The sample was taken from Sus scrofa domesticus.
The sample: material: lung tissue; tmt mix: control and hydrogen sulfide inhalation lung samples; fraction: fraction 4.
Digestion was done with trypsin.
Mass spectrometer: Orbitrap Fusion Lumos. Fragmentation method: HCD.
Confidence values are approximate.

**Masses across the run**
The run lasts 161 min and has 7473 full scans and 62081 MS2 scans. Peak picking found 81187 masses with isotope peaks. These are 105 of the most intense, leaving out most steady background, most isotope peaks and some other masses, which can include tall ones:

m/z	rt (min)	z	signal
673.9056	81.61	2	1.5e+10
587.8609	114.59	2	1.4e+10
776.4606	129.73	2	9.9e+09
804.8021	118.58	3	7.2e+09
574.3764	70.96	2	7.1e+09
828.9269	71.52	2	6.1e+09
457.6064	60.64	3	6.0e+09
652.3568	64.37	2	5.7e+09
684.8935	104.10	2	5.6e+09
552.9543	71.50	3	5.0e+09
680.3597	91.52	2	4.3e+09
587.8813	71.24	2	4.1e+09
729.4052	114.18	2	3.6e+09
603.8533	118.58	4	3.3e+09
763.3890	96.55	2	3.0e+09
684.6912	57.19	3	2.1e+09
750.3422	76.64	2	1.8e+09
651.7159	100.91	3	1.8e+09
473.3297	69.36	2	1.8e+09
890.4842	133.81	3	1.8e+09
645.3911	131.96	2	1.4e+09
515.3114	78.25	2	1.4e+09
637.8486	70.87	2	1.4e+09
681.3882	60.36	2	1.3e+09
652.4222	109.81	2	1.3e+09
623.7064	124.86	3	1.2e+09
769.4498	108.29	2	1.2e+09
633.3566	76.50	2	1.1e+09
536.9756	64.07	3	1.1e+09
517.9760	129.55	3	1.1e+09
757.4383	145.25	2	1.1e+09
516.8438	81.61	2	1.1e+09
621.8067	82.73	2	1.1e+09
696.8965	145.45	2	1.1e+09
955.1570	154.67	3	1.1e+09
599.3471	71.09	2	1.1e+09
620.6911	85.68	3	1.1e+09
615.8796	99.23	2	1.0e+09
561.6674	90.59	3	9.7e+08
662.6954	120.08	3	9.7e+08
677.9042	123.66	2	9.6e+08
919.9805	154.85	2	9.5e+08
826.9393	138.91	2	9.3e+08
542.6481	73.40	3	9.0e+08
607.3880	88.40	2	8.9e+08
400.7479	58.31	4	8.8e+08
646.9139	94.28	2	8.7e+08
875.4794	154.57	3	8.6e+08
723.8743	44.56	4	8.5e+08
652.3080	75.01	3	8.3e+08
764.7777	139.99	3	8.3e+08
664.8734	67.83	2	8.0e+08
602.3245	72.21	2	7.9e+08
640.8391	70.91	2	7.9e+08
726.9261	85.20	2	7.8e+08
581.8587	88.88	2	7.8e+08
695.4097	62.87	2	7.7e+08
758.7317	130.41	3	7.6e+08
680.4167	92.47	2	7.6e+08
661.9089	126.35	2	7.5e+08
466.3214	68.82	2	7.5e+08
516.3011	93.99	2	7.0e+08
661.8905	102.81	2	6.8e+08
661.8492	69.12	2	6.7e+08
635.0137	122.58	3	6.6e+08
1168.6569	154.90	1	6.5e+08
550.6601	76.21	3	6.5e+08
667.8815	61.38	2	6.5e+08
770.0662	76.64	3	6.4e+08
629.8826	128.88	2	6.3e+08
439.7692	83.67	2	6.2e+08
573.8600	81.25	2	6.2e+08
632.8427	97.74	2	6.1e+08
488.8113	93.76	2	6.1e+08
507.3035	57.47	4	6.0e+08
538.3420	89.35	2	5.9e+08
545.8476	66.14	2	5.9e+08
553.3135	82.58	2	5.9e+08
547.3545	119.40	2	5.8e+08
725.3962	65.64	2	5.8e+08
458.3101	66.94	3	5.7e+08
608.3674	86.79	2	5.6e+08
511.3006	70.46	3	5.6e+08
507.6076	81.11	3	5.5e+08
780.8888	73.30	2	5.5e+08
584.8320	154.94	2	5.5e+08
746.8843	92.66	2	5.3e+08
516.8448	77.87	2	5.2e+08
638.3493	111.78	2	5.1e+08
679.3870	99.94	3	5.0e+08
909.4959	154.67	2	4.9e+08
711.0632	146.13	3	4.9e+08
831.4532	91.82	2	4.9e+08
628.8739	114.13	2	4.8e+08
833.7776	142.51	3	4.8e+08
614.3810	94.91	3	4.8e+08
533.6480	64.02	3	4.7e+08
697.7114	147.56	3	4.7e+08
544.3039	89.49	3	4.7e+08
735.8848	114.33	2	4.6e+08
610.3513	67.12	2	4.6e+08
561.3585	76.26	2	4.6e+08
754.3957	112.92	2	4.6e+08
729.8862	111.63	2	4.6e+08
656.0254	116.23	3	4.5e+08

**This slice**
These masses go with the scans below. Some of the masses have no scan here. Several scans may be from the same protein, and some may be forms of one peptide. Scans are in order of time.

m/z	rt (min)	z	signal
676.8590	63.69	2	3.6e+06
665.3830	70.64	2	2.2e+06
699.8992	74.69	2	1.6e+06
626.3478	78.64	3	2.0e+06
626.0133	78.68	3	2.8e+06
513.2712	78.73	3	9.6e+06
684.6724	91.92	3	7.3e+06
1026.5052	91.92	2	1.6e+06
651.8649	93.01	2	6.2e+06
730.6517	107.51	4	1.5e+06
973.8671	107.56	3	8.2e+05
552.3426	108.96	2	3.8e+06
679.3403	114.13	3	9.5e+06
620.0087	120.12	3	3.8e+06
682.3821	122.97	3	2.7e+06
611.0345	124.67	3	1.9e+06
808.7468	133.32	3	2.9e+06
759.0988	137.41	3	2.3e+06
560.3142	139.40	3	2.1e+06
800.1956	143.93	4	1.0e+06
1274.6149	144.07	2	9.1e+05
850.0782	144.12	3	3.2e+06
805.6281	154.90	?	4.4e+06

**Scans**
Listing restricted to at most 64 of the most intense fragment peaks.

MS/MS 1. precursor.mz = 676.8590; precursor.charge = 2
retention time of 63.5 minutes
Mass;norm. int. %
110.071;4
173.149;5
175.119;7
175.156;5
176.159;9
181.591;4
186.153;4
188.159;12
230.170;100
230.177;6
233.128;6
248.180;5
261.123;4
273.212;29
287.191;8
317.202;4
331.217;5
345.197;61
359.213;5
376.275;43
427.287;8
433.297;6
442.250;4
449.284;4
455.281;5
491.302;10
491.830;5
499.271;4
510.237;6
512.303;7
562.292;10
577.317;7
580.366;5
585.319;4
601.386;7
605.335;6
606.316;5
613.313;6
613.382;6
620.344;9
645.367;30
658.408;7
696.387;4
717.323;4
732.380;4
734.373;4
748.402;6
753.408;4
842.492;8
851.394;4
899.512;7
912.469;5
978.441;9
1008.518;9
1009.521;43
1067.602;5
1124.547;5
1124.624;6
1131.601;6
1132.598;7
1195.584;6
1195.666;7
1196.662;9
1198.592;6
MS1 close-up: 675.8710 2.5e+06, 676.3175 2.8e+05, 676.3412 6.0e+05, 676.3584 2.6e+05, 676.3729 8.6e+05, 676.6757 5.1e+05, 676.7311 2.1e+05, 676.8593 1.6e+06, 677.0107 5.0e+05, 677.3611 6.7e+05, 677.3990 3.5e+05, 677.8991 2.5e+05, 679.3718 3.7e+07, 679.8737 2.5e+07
Peaks accounted for:
y1 +K[TMT6plex]	376.28
y2 +D	491.30
y3 +E	620.34
y4 +Q	748.40
y6 +PY	1008.52
b1 +[TMT6plex]-D	345.20
b2 +P	442.25
a1	317.20
a3	577.32
whole tag	230.17
Candidate: [TMT6plex]-DPYQEDK[TMT6plex] (prob. 99%)
From: Lysosomal acid phosphatase (A0A8D0S7B6)

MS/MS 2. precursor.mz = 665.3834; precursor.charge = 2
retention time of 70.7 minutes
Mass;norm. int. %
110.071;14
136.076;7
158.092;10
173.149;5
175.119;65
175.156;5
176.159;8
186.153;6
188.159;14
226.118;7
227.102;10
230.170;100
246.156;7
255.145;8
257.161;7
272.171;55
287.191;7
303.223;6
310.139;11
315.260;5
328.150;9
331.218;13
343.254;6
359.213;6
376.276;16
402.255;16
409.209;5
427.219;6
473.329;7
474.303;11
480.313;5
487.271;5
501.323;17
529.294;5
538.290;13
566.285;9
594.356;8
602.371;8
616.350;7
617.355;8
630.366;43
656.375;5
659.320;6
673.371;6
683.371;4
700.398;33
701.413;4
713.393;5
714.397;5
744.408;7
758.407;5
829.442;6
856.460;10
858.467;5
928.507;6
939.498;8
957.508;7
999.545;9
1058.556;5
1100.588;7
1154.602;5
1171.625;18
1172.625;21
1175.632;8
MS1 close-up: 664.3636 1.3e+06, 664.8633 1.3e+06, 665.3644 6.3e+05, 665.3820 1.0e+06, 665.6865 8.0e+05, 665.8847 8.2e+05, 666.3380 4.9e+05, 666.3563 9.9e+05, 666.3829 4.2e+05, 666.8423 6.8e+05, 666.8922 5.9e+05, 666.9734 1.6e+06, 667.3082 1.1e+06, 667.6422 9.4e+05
Peaks accounted for:
y1 +R	175.12
y4 +TVV	474.30
y6 +PE	700.40
y7 +E	829.44
y8 +V	928.51
y9 +A	999.55
b1 +[TMT6plex]-T	331.22
b2 +A	402.26
b3 +V	501.32
b4 +E	630.37
b6 +PE	856.46
b7 +T	957.51
y1-NH3	158.09
y2-NH3	257.16
y6-NH3	683.37
b7-H2O	939.50
a1	303.22
a3	473.33
a4	602.37
p-H2O 2+	656.38
int(PET-H2O)	310.14
int(PET)	328.15
int(PETV)	427.22
whole tag	230.17
Candidate: [TMT6plex]-TAVEPETVVR (prob. 99%)
From: Transcription termination factor 4, mitochondrial (A0A4X1T1E3)

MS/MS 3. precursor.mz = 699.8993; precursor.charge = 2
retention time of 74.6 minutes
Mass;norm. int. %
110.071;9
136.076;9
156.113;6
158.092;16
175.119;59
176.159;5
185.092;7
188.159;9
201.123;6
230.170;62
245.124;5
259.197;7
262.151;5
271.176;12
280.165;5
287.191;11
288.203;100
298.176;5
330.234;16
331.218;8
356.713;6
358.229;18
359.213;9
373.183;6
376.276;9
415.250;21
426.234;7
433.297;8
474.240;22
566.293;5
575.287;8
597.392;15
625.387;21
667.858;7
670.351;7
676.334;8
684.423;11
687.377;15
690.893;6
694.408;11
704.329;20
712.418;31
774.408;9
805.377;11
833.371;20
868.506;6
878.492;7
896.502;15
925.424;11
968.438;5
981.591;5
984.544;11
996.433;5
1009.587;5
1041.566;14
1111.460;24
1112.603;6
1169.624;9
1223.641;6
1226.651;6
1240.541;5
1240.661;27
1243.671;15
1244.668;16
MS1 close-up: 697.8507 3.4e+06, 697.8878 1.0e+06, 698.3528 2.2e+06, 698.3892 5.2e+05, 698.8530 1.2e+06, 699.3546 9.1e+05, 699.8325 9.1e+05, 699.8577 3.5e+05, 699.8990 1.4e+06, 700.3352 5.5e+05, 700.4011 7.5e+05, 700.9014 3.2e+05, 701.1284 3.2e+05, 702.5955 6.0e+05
Peaks accounted for:
y1 +R	175.12
y2 +S	262.15
y6	687.38
y7 +S	774.41
y9 +PL	984.54
y10 +G	1041.57
y11 +A	1112.60
b1 +[TMT6plex]-G	287.19
b2 +A	358.23
b3 +G	415.25
b5 +PL	625.39
b6 +S	712.42
b8 +PS	896.50
b9 +I	1009.59
y1-NH3	158.09
y2-NH3	245.12
y3-NH3	373.18
y6-NH3	670.35
b6-H2O	694.41
b8-H2O	878.49
a1	259.20
a2	330.23
a5	597.39
a6	684.42
a8	868.51
a9	981.59
p-H2O 2+	690.89
int(PLS-H2O)	280.17
int(PLS)	298.18
int(PSIQ)	426.23
whole tag	230.17
Candidate: [TMT6plex]-GAGPLSPSIQSR (prob. 99%)
From: Receptor-type tyrosine-protein phosphatase F (A0A4X1W7X6)

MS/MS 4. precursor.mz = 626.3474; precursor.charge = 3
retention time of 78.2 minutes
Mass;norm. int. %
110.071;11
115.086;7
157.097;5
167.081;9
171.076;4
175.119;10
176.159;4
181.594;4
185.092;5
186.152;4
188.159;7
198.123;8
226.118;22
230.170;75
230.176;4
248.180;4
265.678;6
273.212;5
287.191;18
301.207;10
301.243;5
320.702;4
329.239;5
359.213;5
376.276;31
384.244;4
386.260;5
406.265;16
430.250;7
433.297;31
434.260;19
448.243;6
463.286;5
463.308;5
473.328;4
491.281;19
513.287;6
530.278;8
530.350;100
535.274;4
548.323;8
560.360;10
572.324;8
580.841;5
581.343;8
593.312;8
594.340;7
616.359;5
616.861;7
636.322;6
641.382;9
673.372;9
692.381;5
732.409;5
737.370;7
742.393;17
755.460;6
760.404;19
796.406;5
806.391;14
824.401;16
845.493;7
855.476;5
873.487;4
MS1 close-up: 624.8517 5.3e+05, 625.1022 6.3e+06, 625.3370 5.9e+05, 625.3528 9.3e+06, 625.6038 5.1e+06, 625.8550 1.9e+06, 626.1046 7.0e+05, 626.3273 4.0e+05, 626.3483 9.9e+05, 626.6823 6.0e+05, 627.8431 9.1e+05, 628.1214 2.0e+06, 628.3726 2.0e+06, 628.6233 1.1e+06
Peaks accounted for:
y1 +K[TMT6plex]	376.28
y2 +G	433.30
y3 +P	530.35
y3 2+	265.68
y5 +PQ	755.46
b1 +[TMT6plex]-A	301.21
b2 +M[Oxidation]	448.24
b3 +S	535.27
b4 +T	636.32
b5 +T	737.37
b6 +S	824.40
y4-NH3	641.38
b2-CH4SO	384.24
b4-CH4SO	572.32
b5-CH4SO	673.37
b6-CH4SO	760.40
b6-H2O	806.39
b7-CH4SO	873.49
a1	273.21
a6	796.41
whole tag	230.17
Candidate: [TMT6plex]-AM[Oxidation]STTSIPSPQPGK[TMT6plex] via the M+1 peak (prob. 99%)
From: Drebrin-like protein (A0A8D0QNV0)

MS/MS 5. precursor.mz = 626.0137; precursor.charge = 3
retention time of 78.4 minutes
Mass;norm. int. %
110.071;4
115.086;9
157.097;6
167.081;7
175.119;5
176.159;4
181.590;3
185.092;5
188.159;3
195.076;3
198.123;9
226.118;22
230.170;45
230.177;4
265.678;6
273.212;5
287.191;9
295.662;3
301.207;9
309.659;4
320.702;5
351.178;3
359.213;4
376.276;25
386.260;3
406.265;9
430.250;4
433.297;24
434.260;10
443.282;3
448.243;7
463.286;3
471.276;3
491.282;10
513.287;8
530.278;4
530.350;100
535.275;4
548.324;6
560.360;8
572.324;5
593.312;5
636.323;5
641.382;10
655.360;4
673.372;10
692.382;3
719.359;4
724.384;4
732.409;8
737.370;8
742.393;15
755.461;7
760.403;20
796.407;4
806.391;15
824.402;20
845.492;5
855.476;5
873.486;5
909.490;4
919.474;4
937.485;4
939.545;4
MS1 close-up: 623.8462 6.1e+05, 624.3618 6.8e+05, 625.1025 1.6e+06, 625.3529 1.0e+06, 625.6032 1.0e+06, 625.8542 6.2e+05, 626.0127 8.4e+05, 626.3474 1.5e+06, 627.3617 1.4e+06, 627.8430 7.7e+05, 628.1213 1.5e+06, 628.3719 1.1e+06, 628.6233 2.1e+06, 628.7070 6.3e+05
Peaks accounted for:
y1 +K[TMT6plex]	376.28
y2 +G	433.30
y3 +P	530.35
y3 2+	265.68
y5 +PQ	755.46
y7 +PS	939.55
b1 +[TMT6plex]-A	301.21
b2 +M[Oxidation]	448.24
b3 +S	535.28
b4 +T	636.32
b5 +T	737.37
b6 +S	824.40
b7 +I	937.49
y4-NH3	641.38
b3-CH4SO	471.28
b4-CH4SO	572.32
b5-CH4SO	673.37
b5-H2O	719.36
b6-CH4SO	760.40
b6-H2O	806.39
b7-CH4SO	873.49
b7-H2O	919.47
a1	273.21
a6	796.41
a7	909.49
int(PS-CO)	157.10
int(PS-H2O)	167.08
int(PS)	185.09
int(PQ-CO)	198.12
int(PQ)	226.12
whole tag	230.17
Candidate: [TMT6plex]-AM[Oxidation]STTSIPSPQPGK[TMT6plex] (prob. 99%)
From: Drebrin-like protein (A0A8D0QNV0)

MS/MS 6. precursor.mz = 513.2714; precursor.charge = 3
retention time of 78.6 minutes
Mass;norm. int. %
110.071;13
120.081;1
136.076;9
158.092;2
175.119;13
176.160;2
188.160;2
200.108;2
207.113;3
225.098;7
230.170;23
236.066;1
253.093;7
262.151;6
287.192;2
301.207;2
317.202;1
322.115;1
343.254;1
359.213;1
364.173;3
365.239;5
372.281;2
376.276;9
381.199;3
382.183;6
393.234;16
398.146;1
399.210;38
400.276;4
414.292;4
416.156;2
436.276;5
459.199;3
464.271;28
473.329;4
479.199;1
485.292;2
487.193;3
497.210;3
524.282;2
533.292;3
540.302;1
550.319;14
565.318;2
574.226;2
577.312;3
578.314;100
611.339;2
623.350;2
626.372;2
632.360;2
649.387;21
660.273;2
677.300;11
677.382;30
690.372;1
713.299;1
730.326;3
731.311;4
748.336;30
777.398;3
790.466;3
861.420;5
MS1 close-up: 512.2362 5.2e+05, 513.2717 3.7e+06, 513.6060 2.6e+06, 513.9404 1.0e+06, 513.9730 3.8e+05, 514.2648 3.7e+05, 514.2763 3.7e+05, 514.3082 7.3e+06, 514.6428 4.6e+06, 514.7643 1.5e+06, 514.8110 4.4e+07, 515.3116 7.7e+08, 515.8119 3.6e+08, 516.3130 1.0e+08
Peaks accounted for:
y1 +R	175.12
y2 +S	262.15
y3 +H	399.21
y3 2+	200.11
y5 +YD	677.30
y6 +A	748.34
y7 +I	861.42
b1 +[TMT6plex]-Y	393.23
b2 +A	464.27
b3 +N	578.31
b4 +V	677.38
b5 +I	790.47
y1-NH3	158.09
y3-H2O	381.20
y3-NH3	382.18
y4-NH3	497.21
y5-NH3	660.27
y6-H2O	730.33
y6-NH3	731.31
a1	365.24
a2	436.28
a3	550.32
a4	649.39
int(HS)	225.10
int(DH)	253.09
int(YDH)	416.16
int(AYDH)	487.19
imm(H)	110.07
imm(Y)	136.08
whole tag	230.17
Candidate: [TMT6plex]-YANVIAYDHSR (prob. 98%)
From: Receptor-type tyrosine-protein phosphatase F (A0A4X1W7X6)

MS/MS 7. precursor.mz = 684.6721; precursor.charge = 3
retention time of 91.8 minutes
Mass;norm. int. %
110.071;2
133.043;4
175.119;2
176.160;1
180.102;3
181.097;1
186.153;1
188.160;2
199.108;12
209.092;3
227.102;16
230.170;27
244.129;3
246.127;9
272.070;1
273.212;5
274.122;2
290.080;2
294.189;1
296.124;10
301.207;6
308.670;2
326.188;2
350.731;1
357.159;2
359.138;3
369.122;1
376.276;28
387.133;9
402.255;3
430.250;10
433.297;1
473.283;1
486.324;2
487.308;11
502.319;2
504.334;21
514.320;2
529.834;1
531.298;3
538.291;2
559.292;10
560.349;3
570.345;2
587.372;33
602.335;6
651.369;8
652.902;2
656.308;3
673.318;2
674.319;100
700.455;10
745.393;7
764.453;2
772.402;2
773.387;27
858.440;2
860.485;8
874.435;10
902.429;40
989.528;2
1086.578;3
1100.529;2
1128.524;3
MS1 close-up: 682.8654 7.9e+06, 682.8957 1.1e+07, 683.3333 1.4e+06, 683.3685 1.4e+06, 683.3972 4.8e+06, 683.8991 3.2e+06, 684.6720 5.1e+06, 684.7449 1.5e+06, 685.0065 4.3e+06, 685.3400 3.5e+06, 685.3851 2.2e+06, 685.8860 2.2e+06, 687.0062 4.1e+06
Peaks accounted for:
y1 +K[TMT6plex]	376.28
y2 +Q	504.33
y3 +M[Oxidation]	651.37
y3 2+	326.19
y4 +I	764.45
b1 +[TMT6plex]-A	301.21
b2 +E	430.25
b3 +E	559.29
b4 +D	674.32
b5 +V	773.39
b6 +E	902.43
b8 +PE	1128.52
y2-H2O	486.32
y2-NH3	487.31
y3-CH4SO	587.37
y3-CH4SO 2+	294.19
y4-CH4SO	700.46
y5-CH4SO	860.49
y6-CH4SO	989.53
y7-CH4SO	1086.58
b4-H2O	656.31
a1	273.21
a2	402.26
a3	531.30
a5	745.39
a6	874.44
a8	1100.53
int(EP-CO)	199.11
int(EP-H2O)	209.09
int(EP)	227.10
int(C[Carbamidomethyl]I-CO)	246.13
int(EC[Carbamidomethyl]-H2O)	272.07
int(C[Carbamidomethyl]I)	274.12
int(EC[Carbamidomethyl])	290.08
int(PEC[Carbamidomethyl]-H2O)	369.12
int(PEC[Carbamidomethyl])	387.13
imm(C(cam))	133.04
whole tag	230.17
Candidate: [TMT6plex]-AEEDVEPEC[Carbamidomethyl]IM[Oxidation]QK[TMT6plex] (prob. 99%)
From: Drebrin-like protein (A0A8D0QNV0)

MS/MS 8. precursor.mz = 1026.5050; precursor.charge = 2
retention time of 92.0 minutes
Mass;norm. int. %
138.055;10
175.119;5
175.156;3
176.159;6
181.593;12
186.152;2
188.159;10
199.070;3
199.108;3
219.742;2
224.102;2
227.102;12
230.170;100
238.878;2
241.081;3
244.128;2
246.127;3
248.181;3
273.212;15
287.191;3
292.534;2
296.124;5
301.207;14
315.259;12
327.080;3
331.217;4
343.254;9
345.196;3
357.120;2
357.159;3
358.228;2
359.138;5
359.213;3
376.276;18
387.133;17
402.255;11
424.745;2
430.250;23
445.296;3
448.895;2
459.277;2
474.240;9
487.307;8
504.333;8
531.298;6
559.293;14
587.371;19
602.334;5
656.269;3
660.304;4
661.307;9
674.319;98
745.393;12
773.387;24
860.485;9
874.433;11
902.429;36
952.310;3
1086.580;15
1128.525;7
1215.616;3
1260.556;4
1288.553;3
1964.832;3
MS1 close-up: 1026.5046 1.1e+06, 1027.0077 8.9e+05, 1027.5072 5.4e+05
The same neutral mass as scan 7, at another charge and at about the same time. The peaks in common include scan 7's b2, b3, b4, b5, b6, b8, y1 and y2.
Peaks accounted for:
y1 +K[TMT6plex]	376.28
y2 +Q	504.33
b1 +[TMT6plex]-A	301.21
b2 +E	430.25
b3 +E	559.29
b4 +D	674.32
b5 +V	773.39
b6 +E	902.43
b8 +PE	1128.53
b9 +C[Carbamidomethyl]	1288.55
y2-NH3	487.31
y3-CH4SO	587.37
y5-CH4SO	860.49
y7-CH4SO	1086.58
y8-CH4SO	1215.62
a1	273.21
a2	402.26
a3	531.30
a5	745.39
a6	874.43
a9	1260.56
int(EP-CO)	199.11
int(EP)	227.10
int(PEC[Carbamidomethyl])	387.13
whole tag	230.17
Candidate: [TMT6plex]-AEEDVEPEC[Carbamidomethyl]IM[Oxidation]QK[TMT6plex] (prob. 99%)
From: Drebrin-like protein (A0A8D0QNV0)

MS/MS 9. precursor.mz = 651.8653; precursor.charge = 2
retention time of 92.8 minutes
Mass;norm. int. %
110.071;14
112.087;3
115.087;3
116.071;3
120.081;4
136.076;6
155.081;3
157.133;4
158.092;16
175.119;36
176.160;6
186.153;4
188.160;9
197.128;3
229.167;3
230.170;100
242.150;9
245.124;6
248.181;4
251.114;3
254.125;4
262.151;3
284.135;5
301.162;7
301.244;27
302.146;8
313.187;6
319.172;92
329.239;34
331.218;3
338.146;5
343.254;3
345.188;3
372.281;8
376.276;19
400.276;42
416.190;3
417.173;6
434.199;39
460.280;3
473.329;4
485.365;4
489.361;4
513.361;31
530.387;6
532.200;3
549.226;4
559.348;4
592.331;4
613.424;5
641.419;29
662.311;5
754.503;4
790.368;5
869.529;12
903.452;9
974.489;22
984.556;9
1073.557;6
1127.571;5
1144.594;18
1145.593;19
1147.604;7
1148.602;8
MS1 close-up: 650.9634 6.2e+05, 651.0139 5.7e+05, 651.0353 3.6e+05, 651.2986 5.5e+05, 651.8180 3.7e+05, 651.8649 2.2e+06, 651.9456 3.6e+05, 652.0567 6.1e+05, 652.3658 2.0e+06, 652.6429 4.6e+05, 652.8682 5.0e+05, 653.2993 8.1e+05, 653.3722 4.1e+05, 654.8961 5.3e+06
Peaks accounted for:
y1 +R	175.12
y2 +S	262.15
y3 +G	319.17
y4 +D	434.20
y5 +D	549.23
y6 +L	662.31
y7 +Q	790.37
y8 +L	903.45
y9 +A	974.49
b1 +[TMT6plex]-V	329.24
b2 +A	400.28
b3 +L	513.36
b4 +Q	641.42
b5 +L	754.50
b6 +D	869.53
b7 +D	984.56
y1-NH3	158.09
y2-NH3	245.12
y3-H2O	301.16
y3-NH3	302.15
y4-H2O	416.19
y4-NH3	417.17
y5-NH3	532.20
a1	301.24
a2	372.28
a3	485.37
a4	613.42
int(LQ)	242.15
int(ALQ)	313.19
imm(R-NH3)	112.09
whole tag	230.17
Candidate: [TMT6plex]-VALQLDDGSR (prob. 99%)
From: ASPSCR1 tether for SLC2A4, UBX domain containing (ASPSCR1, A0A8D1YF29)

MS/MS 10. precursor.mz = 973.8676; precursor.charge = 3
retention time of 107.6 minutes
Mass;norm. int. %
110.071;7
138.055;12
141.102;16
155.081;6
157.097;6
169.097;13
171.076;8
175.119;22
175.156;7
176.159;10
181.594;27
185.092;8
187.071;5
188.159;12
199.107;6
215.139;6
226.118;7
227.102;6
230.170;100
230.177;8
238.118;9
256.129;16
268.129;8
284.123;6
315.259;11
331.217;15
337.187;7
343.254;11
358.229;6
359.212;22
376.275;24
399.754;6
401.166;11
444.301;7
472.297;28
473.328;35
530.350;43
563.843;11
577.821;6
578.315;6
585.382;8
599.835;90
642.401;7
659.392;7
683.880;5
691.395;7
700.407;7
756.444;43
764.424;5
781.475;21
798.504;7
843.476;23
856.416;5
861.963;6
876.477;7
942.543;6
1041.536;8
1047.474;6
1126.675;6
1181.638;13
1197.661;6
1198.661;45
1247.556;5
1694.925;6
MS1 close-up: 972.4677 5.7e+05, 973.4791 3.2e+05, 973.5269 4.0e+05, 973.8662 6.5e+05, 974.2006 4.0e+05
Peaks accounted for:
y1 +K[TMT6plex]	376.28
y2 +P	473.33
y3 +G	530.35
y4 +E	659.39
y5 +P	756.44
y6 +S	843.48
y7 +V	942.54
y10 +PAS	1197.66
b1 +[TMT6plex]-I	343.25
b2 +E	472.30
b3 +L	585.38
b4 +G	642.40
b5 +R	798.50
b5 2+	399.75
b9	1198.66
b9 2+	599.84
b11 2+ +PA	683.88
b15 2+	861.96
b5-NH3	781.48
b9-NH3	1181.64
a1	315.26
a2	444.30
int(PA-CO)	141.10
int(GP)	155.08
int(SP-CO)	157.10
int(PA)	169.10
int(SP)	185.09
int(EG)	187.07
int(PT)	199.11
int(PE)	227.10
int(SPA-H2O)	238.12
int(SPA)	256.13
int(DPA)	284.12
int(PAPA)	337.19
int(PTSD)	401.17
whole tag	230.17
Candidate: [TMT6plex]-IELGRPTSDPATSPAPASVSPEGPK[TMT6plex] (prob. 99%)
From: Coiled-coil domain containing 9B (A0A8D0J3N9)

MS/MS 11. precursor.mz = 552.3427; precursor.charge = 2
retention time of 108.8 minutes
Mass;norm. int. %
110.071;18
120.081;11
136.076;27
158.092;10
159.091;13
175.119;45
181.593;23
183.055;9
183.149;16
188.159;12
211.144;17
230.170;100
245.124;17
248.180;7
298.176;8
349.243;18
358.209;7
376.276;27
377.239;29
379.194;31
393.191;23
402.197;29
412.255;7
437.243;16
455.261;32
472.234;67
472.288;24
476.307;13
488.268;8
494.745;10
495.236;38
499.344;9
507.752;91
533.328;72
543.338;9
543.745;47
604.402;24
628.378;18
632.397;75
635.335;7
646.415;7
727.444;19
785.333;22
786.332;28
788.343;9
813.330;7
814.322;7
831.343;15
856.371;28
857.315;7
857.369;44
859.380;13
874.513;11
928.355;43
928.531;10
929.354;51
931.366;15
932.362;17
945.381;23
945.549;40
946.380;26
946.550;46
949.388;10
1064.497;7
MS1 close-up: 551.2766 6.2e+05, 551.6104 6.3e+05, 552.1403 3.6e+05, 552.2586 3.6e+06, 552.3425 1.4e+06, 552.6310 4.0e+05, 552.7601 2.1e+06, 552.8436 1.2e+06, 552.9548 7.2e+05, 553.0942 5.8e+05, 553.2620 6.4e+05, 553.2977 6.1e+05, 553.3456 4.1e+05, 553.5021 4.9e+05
Peaks accounted for:
y1 +R	175.12
y4 +PLS	472.29
y6 +GV	628.38
y7 +V	727.44
b1 +[TMT6plex]-F	377.24
b2 +V	476.31
b3 +G	533.33
b4 +V	632.40
y1-NH3	158.09
y2-NH3	245.12
y3-NH3	358.21
y4-NH3	455.26
a1	349.24
a4	604.40
p-H2O 2+	543.34
int(PLS)	298.18
imm(F)	120.08
whole tag	230.17
Candidate: [TMT6plex]-FVGVPLSR (prob. 99%)
From: sphingosine N-acyltransferase (CERS4, D0G774)

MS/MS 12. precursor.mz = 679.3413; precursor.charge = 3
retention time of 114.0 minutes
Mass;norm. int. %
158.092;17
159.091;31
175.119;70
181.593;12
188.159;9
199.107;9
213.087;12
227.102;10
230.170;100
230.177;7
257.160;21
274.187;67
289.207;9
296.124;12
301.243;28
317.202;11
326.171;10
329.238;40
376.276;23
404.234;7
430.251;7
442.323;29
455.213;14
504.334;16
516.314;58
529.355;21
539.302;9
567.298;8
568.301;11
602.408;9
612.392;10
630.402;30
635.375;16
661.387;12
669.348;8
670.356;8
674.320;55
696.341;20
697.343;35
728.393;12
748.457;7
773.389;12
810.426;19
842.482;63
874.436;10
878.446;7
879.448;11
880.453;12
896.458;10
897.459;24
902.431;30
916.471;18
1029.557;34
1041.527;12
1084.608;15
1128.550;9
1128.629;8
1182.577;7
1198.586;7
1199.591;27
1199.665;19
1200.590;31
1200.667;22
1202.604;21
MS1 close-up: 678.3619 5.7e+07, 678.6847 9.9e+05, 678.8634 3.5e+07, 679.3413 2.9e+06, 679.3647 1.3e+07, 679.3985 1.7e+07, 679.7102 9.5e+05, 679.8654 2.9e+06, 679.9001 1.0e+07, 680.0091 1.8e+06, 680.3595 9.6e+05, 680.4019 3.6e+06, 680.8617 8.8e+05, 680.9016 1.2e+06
Compared with scan 7, the neutral mass is about 15.99 Da lighter. Shared peaks include scan 7's b2, b4, b5, b6, y1 and y2. Moved by the same mass: that scan's y3 to 635.38, y4 to 748.46.
Peaks accounted for:
y1 +K[TMT6plex]	376.28
y2 +Q	504.33
y3 +M	635.38
y4 +I	748.46
b2 +[TMT6plex]-AE	430.25
b4 +ED	674.32
b5 +V	773.39
b6 +E	902.43
a6	874.44
whole tag	230.17
Candidate: [TMT6plex]-AEEDVEPEC[Carbamidomethyl]IMQK[TMT6plex] (prob. 90%)
From: Drebrin-like protein (A0A8D0QNV0)
Probably mixed in: [TMT6plex]-VLSTPDLEVR, 2+, precursor 679.40. Ions: y1 175.12, y2 274.19, b2 442.32, y4 516.31, b3 529.36, b4 630.40, y6 728.39, b6 842.48, y8 916.47, y9 1029.56, b8 1084.61

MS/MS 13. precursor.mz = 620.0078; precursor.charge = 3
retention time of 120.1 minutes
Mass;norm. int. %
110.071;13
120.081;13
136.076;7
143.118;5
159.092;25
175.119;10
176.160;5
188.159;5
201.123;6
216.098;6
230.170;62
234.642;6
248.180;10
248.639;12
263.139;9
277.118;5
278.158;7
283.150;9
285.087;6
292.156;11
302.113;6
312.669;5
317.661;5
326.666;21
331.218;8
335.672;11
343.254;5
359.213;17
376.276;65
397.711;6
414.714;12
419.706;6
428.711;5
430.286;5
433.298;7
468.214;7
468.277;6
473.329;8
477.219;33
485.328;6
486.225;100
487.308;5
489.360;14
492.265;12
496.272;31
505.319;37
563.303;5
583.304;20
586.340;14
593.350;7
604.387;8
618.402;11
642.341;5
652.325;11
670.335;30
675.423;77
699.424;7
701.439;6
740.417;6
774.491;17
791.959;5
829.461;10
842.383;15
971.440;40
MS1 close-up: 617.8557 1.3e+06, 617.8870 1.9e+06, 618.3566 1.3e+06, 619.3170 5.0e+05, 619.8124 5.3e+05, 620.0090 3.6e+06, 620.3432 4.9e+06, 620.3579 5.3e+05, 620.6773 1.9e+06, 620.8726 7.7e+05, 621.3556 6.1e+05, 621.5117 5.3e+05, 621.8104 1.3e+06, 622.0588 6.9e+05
Peaks accounted for:
y1 +K[TMT6plex]	376.28
y2 +E	505.32
y3 +L	618.40
y4 +G	675.42
y5 +V	774.49
b1 +[TMT6plex]-E	359.21
b2 +H	496.27
b2 2+	248.64
b3 +S	583.30
b3 2+	292.16
b4 +S	670.34
b4 2+	335.67
b5 2+ +W	428.71
b6 +D	971.44
b6 2+	486.23
y2-H2O	487.31
b3-H2O 2+	283.15
b4-H2O	652.33
b4-H2O 2+	326.67
b5-H2O 2+	419.71
b6-H2O 2+	477.22
a1	331.22
a2	468.28
a4	642.34
int(WD)	302.11
imm(H)	110.07
imm(W)	159.09
whole tag	230.17
Candidate: [TMT6plex]-EHSSWDLVGLEK[TMT6plex] (prob. 99%)
From: Receptor-type tyrosine-protein phosphatase F (A0A4X1W7X6)

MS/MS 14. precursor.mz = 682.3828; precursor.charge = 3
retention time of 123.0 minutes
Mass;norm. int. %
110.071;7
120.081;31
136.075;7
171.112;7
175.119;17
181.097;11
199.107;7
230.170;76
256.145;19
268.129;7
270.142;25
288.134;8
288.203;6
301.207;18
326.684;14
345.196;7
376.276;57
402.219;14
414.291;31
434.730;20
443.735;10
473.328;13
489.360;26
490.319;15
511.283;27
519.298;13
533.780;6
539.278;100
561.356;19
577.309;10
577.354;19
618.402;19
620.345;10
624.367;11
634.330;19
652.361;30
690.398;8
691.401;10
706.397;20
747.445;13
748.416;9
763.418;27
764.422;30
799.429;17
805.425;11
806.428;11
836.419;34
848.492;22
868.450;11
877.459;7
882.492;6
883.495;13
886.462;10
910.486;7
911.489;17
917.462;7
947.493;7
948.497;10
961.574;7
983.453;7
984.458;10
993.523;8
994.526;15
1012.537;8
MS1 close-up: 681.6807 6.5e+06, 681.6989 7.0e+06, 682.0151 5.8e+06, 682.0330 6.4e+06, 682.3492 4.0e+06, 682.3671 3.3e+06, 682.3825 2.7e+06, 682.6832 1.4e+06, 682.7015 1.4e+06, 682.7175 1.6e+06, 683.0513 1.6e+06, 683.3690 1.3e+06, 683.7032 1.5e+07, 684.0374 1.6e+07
Peaks accounted for:
y1 +K[TMT6plex]	376.28
y2 +L	489.36
y3 +E	618.40
y4 +E	747.45
y5 +T	848.49
y6 +L	961.57
b1 +[TMT6plex]-D	345.20
b2 +G	402.22
b3 +H	539.28
b3 2+	270.14
b4 +I	652.36
b4 2+	326.68
b5 +F	799.43
b6 +S	886.46
b6 2+	443.74
b6-H2O	868.45
b6-H2O 2+	434.73
b8-H2O 2+	533.78
a3	511.28
a4	624.37
int(PT-CO)	171.11
int(PT-H2O)	181.10
int(PT)	199.11
imm(H)	110.07
imm(F)	120.08
whole tag	230.17
Candidate: [TMT6plex]-DGHIFSPTLTEELK[TMT6plex] (prob. 99%)
From: Propionate--CoA ligase (ACSS2, A0A8D1WY44)
Probably mixed in: [TMT6plex]-STTTTDM[Oxidation]IAELGPAFSR, 3+, precursor 681.68. Ions: y1 175.12, b3 519.30, y5 577.31, b4 620.35, y6 634.33, b6 836.42, y9 947.49, b7 983.45

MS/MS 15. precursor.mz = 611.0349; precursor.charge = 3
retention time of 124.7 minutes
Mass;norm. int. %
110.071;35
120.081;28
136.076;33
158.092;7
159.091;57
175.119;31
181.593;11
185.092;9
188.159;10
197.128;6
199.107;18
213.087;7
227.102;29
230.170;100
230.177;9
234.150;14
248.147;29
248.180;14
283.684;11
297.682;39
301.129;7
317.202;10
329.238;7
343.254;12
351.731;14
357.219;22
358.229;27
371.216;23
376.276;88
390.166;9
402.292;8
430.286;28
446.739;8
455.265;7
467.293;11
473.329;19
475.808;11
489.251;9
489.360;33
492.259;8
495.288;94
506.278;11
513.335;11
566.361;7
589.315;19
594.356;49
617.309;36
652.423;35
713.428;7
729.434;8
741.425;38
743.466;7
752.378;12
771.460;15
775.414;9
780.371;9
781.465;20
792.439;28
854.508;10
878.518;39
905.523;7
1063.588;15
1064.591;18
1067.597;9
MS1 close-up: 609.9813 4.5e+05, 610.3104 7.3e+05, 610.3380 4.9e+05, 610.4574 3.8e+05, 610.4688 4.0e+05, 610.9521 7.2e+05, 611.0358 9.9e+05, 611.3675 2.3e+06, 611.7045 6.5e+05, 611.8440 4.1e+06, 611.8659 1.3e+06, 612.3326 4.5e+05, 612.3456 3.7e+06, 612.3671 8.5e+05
Peaks accounted for:
y1 +K[TMT6plex]	376.28
y2 +L	489.36
y3 +Y	652.42
y4 +E	781.47
y5 +P	878.52
b1 +[TMT6plex]-Q	358.23
b2 +H	495.29
b2 2+	248.15
b3 +V	594.36
b3 2+	297.68
b4 +F	741.43
b4 2+	371.22
b5 +L	854.51
a2	467.29
a3	566.36
a4	713.43
int(VP)	197.13
int(PE-CO)	199.11
int(PE)	227.10
int(PEY)	390.17
imm(H)	110.07
imm(F)	120.08
imm(Y)	136.08
whole tag	230.17
Candidate: [TMT6plex]-QHVFLVPEYLK[TMT6plex] (prob. 99%)
From: Ribonuclease H2 subunit B (RNASEH2B, A0A8D0XF67)

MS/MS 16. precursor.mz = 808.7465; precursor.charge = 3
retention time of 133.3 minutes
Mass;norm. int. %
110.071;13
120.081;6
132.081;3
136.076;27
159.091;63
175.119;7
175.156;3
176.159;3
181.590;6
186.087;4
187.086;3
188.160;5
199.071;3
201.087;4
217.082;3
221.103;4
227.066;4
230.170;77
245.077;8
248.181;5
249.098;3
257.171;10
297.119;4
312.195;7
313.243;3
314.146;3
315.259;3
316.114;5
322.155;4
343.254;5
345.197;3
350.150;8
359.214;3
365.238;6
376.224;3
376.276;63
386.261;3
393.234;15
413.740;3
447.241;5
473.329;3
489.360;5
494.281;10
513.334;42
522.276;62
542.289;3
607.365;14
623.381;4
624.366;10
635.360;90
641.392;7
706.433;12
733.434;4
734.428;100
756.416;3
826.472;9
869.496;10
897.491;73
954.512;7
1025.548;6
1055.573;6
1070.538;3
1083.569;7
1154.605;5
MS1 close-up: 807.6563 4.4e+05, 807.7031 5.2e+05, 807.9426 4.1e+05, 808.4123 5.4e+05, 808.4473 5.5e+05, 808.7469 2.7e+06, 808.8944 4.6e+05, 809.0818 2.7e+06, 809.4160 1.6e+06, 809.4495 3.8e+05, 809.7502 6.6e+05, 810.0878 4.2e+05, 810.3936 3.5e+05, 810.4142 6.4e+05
Peaks accounted for:
y1 +K[TMT6plex]	376.28
y2 +H	513.33
y2 2+	257.17
y3 +Q	641.39
y5 +GQ	826.47
y5 2+	413.74
y7 +DE	1070.54
b1 +[TMT6plex]-Y	393.23
b2 +E	522.28
b3 +L	635.36
b4 +V	734.43
b5 +Y	897.49
b6 +W	1083.57
b7 +A	1154.61
y3-H2O	623.38
y3-NH3	624.37
a1	365.24
a2	494.28
a3	607.37
a4	706.43
a5	869.50
a6	1055.57
int(GQ)	186.09
int(AE)	201.09
int(ED-CO)	217.08
int(ED-H2O)	227.07
int(ED)	245.08
int(GQQ)	314.15
int(AED)	316.11
int(YW-CO)	322.16
int(YW)	350.15
int(LVY)	376.22
imm(H)	110.07
imm(Y)	136.08
imm(W)	159.09
whole tag	230.17
Candidate: [TMT6plex]-YELVYWAAEDEGQQHK[TMT6plex] (prob. 99%)
From: Receptor-type tyrosine-protein phosphatase F (A0A4X1W7X6)

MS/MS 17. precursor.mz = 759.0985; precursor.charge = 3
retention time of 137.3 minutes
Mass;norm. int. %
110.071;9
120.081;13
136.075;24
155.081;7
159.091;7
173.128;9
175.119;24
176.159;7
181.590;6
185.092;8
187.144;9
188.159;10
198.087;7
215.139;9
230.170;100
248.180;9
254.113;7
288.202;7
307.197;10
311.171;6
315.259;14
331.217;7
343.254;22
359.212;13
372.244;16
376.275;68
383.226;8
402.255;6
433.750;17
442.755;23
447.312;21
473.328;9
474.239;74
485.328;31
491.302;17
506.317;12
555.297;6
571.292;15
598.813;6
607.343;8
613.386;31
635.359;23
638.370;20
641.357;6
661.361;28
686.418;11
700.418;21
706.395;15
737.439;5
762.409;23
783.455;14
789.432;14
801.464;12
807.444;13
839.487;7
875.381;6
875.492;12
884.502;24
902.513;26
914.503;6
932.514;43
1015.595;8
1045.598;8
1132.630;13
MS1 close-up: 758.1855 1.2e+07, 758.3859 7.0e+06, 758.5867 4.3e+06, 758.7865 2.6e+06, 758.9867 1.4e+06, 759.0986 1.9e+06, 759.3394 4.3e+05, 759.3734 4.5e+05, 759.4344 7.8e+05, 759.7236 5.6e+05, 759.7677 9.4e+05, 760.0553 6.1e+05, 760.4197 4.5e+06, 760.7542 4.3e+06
Peaks accounted for:
y1 +R	175.12
y2 +I	288.20
y7	661.36
y8 +T	762.41
y9 +L	875.49
y10 +G	932.51
y11 +L	1045.60
y12 +S	1132.63
b2 +[TMT6plex]-AA	372.24
b3 +L	485.33
b4 +Q	613.39
b5 +S	700.42
b6 +T	801.46
b7 +T	902.51
b8 +L	1015.60
y10-H2O	914.50
b6-H2O	783.46
b7-H2O	884.50
whole tag	230.17
Candidate: [TMT6plex]-AALQSTTLQSLGLTGGSATIR (prob. 99%)
From: ASPSCR1 tether for SLC2A4, UBX domain containing (ASPSCR1, A0A8D1YF29)

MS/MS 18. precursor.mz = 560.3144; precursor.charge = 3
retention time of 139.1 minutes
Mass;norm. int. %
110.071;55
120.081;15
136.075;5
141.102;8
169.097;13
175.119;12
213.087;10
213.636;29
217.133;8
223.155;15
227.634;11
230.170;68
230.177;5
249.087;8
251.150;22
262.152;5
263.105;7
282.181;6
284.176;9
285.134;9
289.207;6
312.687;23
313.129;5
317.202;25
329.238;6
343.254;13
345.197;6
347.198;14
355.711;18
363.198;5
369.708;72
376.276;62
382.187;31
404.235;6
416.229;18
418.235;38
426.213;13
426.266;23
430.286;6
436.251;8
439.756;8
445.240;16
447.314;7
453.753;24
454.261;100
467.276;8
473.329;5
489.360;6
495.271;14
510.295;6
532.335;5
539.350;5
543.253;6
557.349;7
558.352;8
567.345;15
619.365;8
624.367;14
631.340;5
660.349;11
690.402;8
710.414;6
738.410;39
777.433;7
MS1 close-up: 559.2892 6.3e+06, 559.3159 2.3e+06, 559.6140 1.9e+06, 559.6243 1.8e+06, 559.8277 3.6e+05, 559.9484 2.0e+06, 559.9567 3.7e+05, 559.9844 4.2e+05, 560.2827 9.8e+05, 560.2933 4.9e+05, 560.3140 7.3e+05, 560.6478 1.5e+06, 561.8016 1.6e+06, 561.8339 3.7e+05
Peaks accounted for:
y3 +HLF	416.23
y5 +PF	660.35
b1 +[TMT6plex]-S	317.20
b2 +H	454.26
b2 2+	227.63
b3 +L	567.35
b3 2+	284.18
b4 +G	624.37
b4 2+	312.69
b5 +N	738.41
b5 2+	369.71
b6 2+ +P	418.24
b7 2+ +A	453.75
b8 2+ +L	510.30
b2-H2O	436.25
b7-NH3 2+	445.24
a1	289.21
a2	426.27
a3	539.35
a5	710.41
int(PA-CO)	141.10
int(PA)	169.10
int(HL-CO)	223.16
int(HL)	251.15
int(PAL)	282.18
int(FH)	285.13
int(PFH)	382.19
int(LPFH)	495.27
imm(H)	110.07
imm(F)	120.08
whole tag	230.17
Candidate: [TMT6plex]-SHLGNPALPFHLF (prob. 99%)
From: ASPSCR1 tether for SLC2A4, UBX domain containing (ASPSCR1, A0A8D1YF29)

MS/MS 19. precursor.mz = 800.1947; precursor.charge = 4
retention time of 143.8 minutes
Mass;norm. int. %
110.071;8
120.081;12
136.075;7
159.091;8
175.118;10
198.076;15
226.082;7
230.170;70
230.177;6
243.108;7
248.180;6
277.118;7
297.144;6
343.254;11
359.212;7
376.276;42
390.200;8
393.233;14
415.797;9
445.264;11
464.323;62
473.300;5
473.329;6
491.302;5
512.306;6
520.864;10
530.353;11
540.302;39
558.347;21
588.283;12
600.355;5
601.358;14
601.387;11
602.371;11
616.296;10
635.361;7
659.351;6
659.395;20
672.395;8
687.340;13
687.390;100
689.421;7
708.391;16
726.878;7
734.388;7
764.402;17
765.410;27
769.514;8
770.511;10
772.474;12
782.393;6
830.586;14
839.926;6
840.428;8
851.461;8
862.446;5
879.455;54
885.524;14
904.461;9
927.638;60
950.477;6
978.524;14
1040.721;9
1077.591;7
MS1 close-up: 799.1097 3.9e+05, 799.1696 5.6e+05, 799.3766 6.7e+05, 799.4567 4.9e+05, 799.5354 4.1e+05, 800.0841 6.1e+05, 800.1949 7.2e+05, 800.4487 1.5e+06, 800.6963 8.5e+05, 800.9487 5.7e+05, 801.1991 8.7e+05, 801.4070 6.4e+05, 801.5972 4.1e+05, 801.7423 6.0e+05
Peaks accounted for:
y1 +K[TMT6plex]	376.28
y3 +PK[TMT6plex]	830.59
y3 2+	415.80
y4 +P	927.64
y4 2+	464.32
y5 +L	1040.72
y5 2+	520.86
b1 +[TMT6plex]-Y	393.23
b2 +F	540.30
b4 +PA	708.39
b5 +G	765.41
b6 +N	879.46
b7 +V	978.52
b8 +V	1077.59
a2	512.31
a6	851.46
int(NQ)	243.11
int(FE)	277.12
imm(F)	120.08
imm(Y)	136.08
whole tag	230.17
Candidate: [TMT6plex]-YFPAGNVVNQGYFEENVLPPK[TMT6plex]K[TMT6plex] (prob. 99%)
From: Golgi-associated plant pathogenesis-related protein 1 (GLIPR2, A0A5G2QSD6)

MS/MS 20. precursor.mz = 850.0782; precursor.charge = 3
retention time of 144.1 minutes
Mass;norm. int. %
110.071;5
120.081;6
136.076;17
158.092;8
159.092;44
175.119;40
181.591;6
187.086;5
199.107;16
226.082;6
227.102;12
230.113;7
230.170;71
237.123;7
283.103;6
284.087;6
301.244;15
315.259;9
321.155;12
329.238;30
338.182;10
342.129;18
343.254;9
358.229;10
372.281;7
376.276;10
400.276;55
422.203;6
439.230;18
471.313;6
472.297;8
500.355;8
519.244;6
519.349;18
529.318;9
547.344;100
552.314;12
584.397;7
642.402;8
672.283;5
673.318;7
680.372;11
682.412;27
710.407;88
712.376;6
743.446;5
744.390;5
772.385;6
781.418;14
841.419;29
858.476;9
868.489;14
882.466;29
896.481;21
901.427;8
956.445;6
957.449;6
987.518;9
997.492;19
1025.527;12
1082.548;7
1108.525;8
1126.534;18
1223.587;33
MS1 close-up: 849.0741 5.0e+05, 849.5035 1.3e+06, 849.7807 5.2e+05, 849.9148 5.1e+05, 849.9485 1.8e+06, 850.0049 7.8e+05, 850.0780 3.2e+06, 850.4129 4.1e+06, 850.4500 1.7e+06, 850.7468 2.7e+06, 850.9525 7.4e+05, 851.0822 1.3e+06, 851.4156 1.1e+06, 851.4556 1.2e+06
Peaks accounted for:
y1 +R	175.12
y2 +Y	338.18
y3 +T	439.23
y4 +I	552.31
y5 +Q	680.37
y6 +T	781.42
y7 +T	882.47
y8 +D	997.49
y9 +E	1126.53
y10 +P	1223.59
b1 +[TMT6plex]-V	329.24
b2 +A	400.28
b3 +F	547.34
b4 +Y	710.41
b5 +W	896.48
b6 +E	1025.53
b7 +G	1082.55
y1-NH3	158.09
y2-NH3	321.16
y3-NH3	422.20
y9-H2O	1108.53
a1	301.24
a2	372.28
a3	519.35
a4	682.41
a5	868.49
int(EP-CO)	199.11
int(EP)	227.10
int(TQ)	230.11
int(PED)	342.13
int(PEDTTQ)	672.28
imm(F)	120.08
imm(Y)	136.08
imm(W)	159.09
whole tag	230.17
Candidate: [TMT6plex]-VAFYWEGNEPEDTTQITYR (prob. 99%)
From: Propionate--CoA ligase (ACSS2, A0A8D1WY44)
Probably mixed in: [TMT6plex]-LEGLTDEINFYR, 2+, precursor 849.95. Ions: b2 472.30, b3 529.32, b4 642.40, y5 712.38, b5 743.45, y6 841.42, b6 858.48, y7 956.45, b7 987.52

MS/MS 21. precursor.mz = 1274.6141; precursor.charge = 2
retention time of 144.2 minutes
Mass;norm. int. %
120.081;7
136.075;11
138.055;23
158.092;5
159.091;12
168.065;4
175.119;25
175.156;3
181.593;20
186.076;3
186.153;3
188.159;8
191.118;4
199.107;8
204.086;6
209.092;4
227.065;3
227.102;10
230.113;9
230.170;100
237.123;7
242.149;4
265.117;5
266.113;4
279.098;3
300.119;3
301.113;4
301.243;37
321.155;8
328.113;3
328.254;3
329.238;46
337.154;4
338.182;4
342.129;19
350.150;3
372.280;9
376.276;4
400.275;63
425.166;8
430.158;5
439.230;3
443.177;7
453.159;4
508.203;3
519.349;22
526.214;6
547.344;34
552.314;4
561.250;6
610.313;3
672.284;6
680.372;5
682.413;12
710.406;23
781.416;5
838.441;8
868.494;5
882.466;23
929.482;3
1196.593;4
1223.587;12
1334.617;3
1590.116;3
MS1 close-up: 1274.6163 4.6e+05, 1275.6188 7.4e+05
The same neutral mass as scan 20, in a different charge state and at about the same time. Shared peaks include scan 20's y1, y2, y3, y4, y5, y6, y7 and y10.
Peaks accounted for:
y1 +R	175.12
y2 +Y	338.18
y3 +T	439.23
y4 +I	552.31
y5 +Q	680.37
y6 +T	781.42
y7 +T	882.47
y10 +PED	1223.59
b1 +[TMT6plex]-V	329.24
b2 +A	400.28
b3 +F	547.34
b4 +Y	710.41
b8	1196.59
y1-NH3	158.09
y2-NH3	321.16
y11-H2O	1334.62
a1	301.24
a2	372.28
a3	519.35
a4	682.41
int(EP-CO)	199.11
int(EP-H2O)	209.09
int(EP)	227.10
int(TQ)	230.11
int(TY-CO)	237.12
int(QI)	242.15
int(TY)	265.12
int(EGN)	301.11
int(PED)	342.13
int(YW)	350.15
int(EGNE)	430.16
int(PEDT)	443.18
int(PEDTTQ)	672.28
imm(F)	120.08
imm(Y)	136.08
imm(W)	159.09
whole tag	230.17
Candidate: [TMT6plex]-VAFYWEGNEPEDTTQITYR (prob. 99%)
From: Propionate--CoA ligase (ACSS2, A0A8D1WY44)

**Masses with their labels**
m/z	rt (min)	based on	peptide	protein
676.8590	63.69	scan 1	[TMT6plex]-DPYQEDK[TMT6plex]	Lysosomal acid phosphatase (A0A8D0S7B6)
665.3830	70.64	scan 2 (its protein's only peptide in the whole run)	[TMT6plex]-TAVEPETVVR	Transcription termination factor 4, mitochondrial (A0A4X1T1E3) (rests on one peptide)
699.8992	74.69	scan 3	[TMT6plex]-GAGPLSPSIQSR	Receptor-type tyrosine-protein phosphatase F (A0A4X1W7X6)
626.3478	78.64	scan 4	[TMT6plex]-AM[Oxidation]STTSIPSPQPGK[TMT6plex] via the M+1 peak	Drebrin-like protein (A0A8D0QNV0)
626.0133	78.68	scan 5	[TMT6plex]-AM[Oxidation]STTSIPSPQPGK[TMT6plex]	Drebrin-like protein (A0A8D0QNV0)
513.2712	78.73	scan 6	[TMT6plex]-YANVIAYDHSR	Receptor-type tyrosine-protein phosphatase F (A0A4X1W7X6)
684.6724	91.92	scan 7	[TMT6plex]-AEEDVEPEC[Carbamidomethyl]IM[Oxidation]QK[TMT6plex]	Drebrin-like protein (A0A8D0QNV0)
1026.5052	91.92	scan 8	[TMT6plex]-AEEDVEPEC[Carbamidomethyl]IM[Oxidation]QK[TMT6plex]	Drebrin-like protein (A0A8D0QNV0)
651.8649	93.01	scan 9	[TMT6plex]-VALQLDDGSR	ASPSCR1
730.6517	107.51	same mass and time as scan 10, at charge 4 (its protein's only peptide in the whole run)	[TMT6plex]-IELGRPTSDPATSPAPASVSPEGPK[TMT6plex]	Coiled-coil domain containing 9B (A0A8D0J3N9) (rests on one peptide)
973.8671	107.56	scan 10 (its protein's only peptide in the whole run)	[TMT6plex]-IELGRPTSDPATSPAPASVSPEGPK[TMT6plex]	Coiled-coil domain containing 9B (A0A8D0J3N9) (rests on one peptide)
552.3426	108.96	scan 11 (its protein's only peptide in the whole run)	[TMT6plex]-FVGVPLSR	CERS4 (rests on one peptide)
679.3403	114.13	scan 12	[TMT6plex]-AEEDVEPEC[Carbamidomethyl]IMQK[TMT6plex]	Drebrin-like protein (A0A8D0QNV0)
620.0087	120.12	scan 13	[TMT6plex]-EHSSWDLVGLEK[TMT6plex]	Receptor-type tyrosine-protein phosphatase F (A0A4X1W7X6)
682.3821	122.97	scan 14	[TMT6plex]-DGHIFSPTLTEELK[TMT6plex]	ACSS2
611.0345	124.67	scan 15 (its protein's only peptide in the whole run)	[TMT6plex]-QHVFLVPEYLK[TMT6plex]	RNASEH2B (rests on one peptide)
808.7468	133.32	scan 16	[TMT6plex]-YELVYWAAEDEGQQHK[TMT6plex]	Receptor-type tyrosine-protein phosphatase F (A0A4X1W7X6)
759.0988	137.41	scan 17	[TMT6plex]-AALQSTTLQSLGLTGGSATIR	ASPSCR1
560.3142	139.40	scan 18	[TMT6plex]-SHLGNPALPFHLF	ASPSCR1
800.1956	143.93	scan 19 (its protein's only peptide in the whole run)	[TMT6plex]-YFPAGNVVNQGYFEENVLPPK[TMT6plex]K[TMT6plex]	GLIPR2 (rests on one peptide)
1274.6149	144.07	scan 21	[TMT6plex]-VAFYWEGNEPEDTTQITYR	ACSS2
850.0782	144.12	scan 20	[TMT6plex]-VAFYWEGNEPEDTTQITYR	ACSS2
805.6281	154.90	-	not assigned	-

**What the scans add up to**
- Scans 3, 6, 13 and 16: 4 peptides of Receptor-type tyrosine-protein phosphatase F (A0A4X1W7X6). These scans cover residues 543-558, 665-676, 986-997 and 1383-1393 of its 1909 residues.
- Scans 4, 5, 7, 8 and 12: 2 peptides of Drebrin-like protein (A0A8D0QNV0). These scans cover residues 119-131 and 268-281 of its 439 residues.
- Scans 9, 17 and 18: 3 peptides of ASPSCR1 tether for SLC2A4, UBX domain containing (ASPSCR1, A0A8D1YF29). These scans cover residues 132-141, 187-207 and 545-557 of its 641 residues.
- Scans 14, 20 and 21: 2 peptides of Propionate--CoA ligase (ACSS2, A0A8D1WY44). These scans cover residues 121-139 and 632-645 of its 714 residues.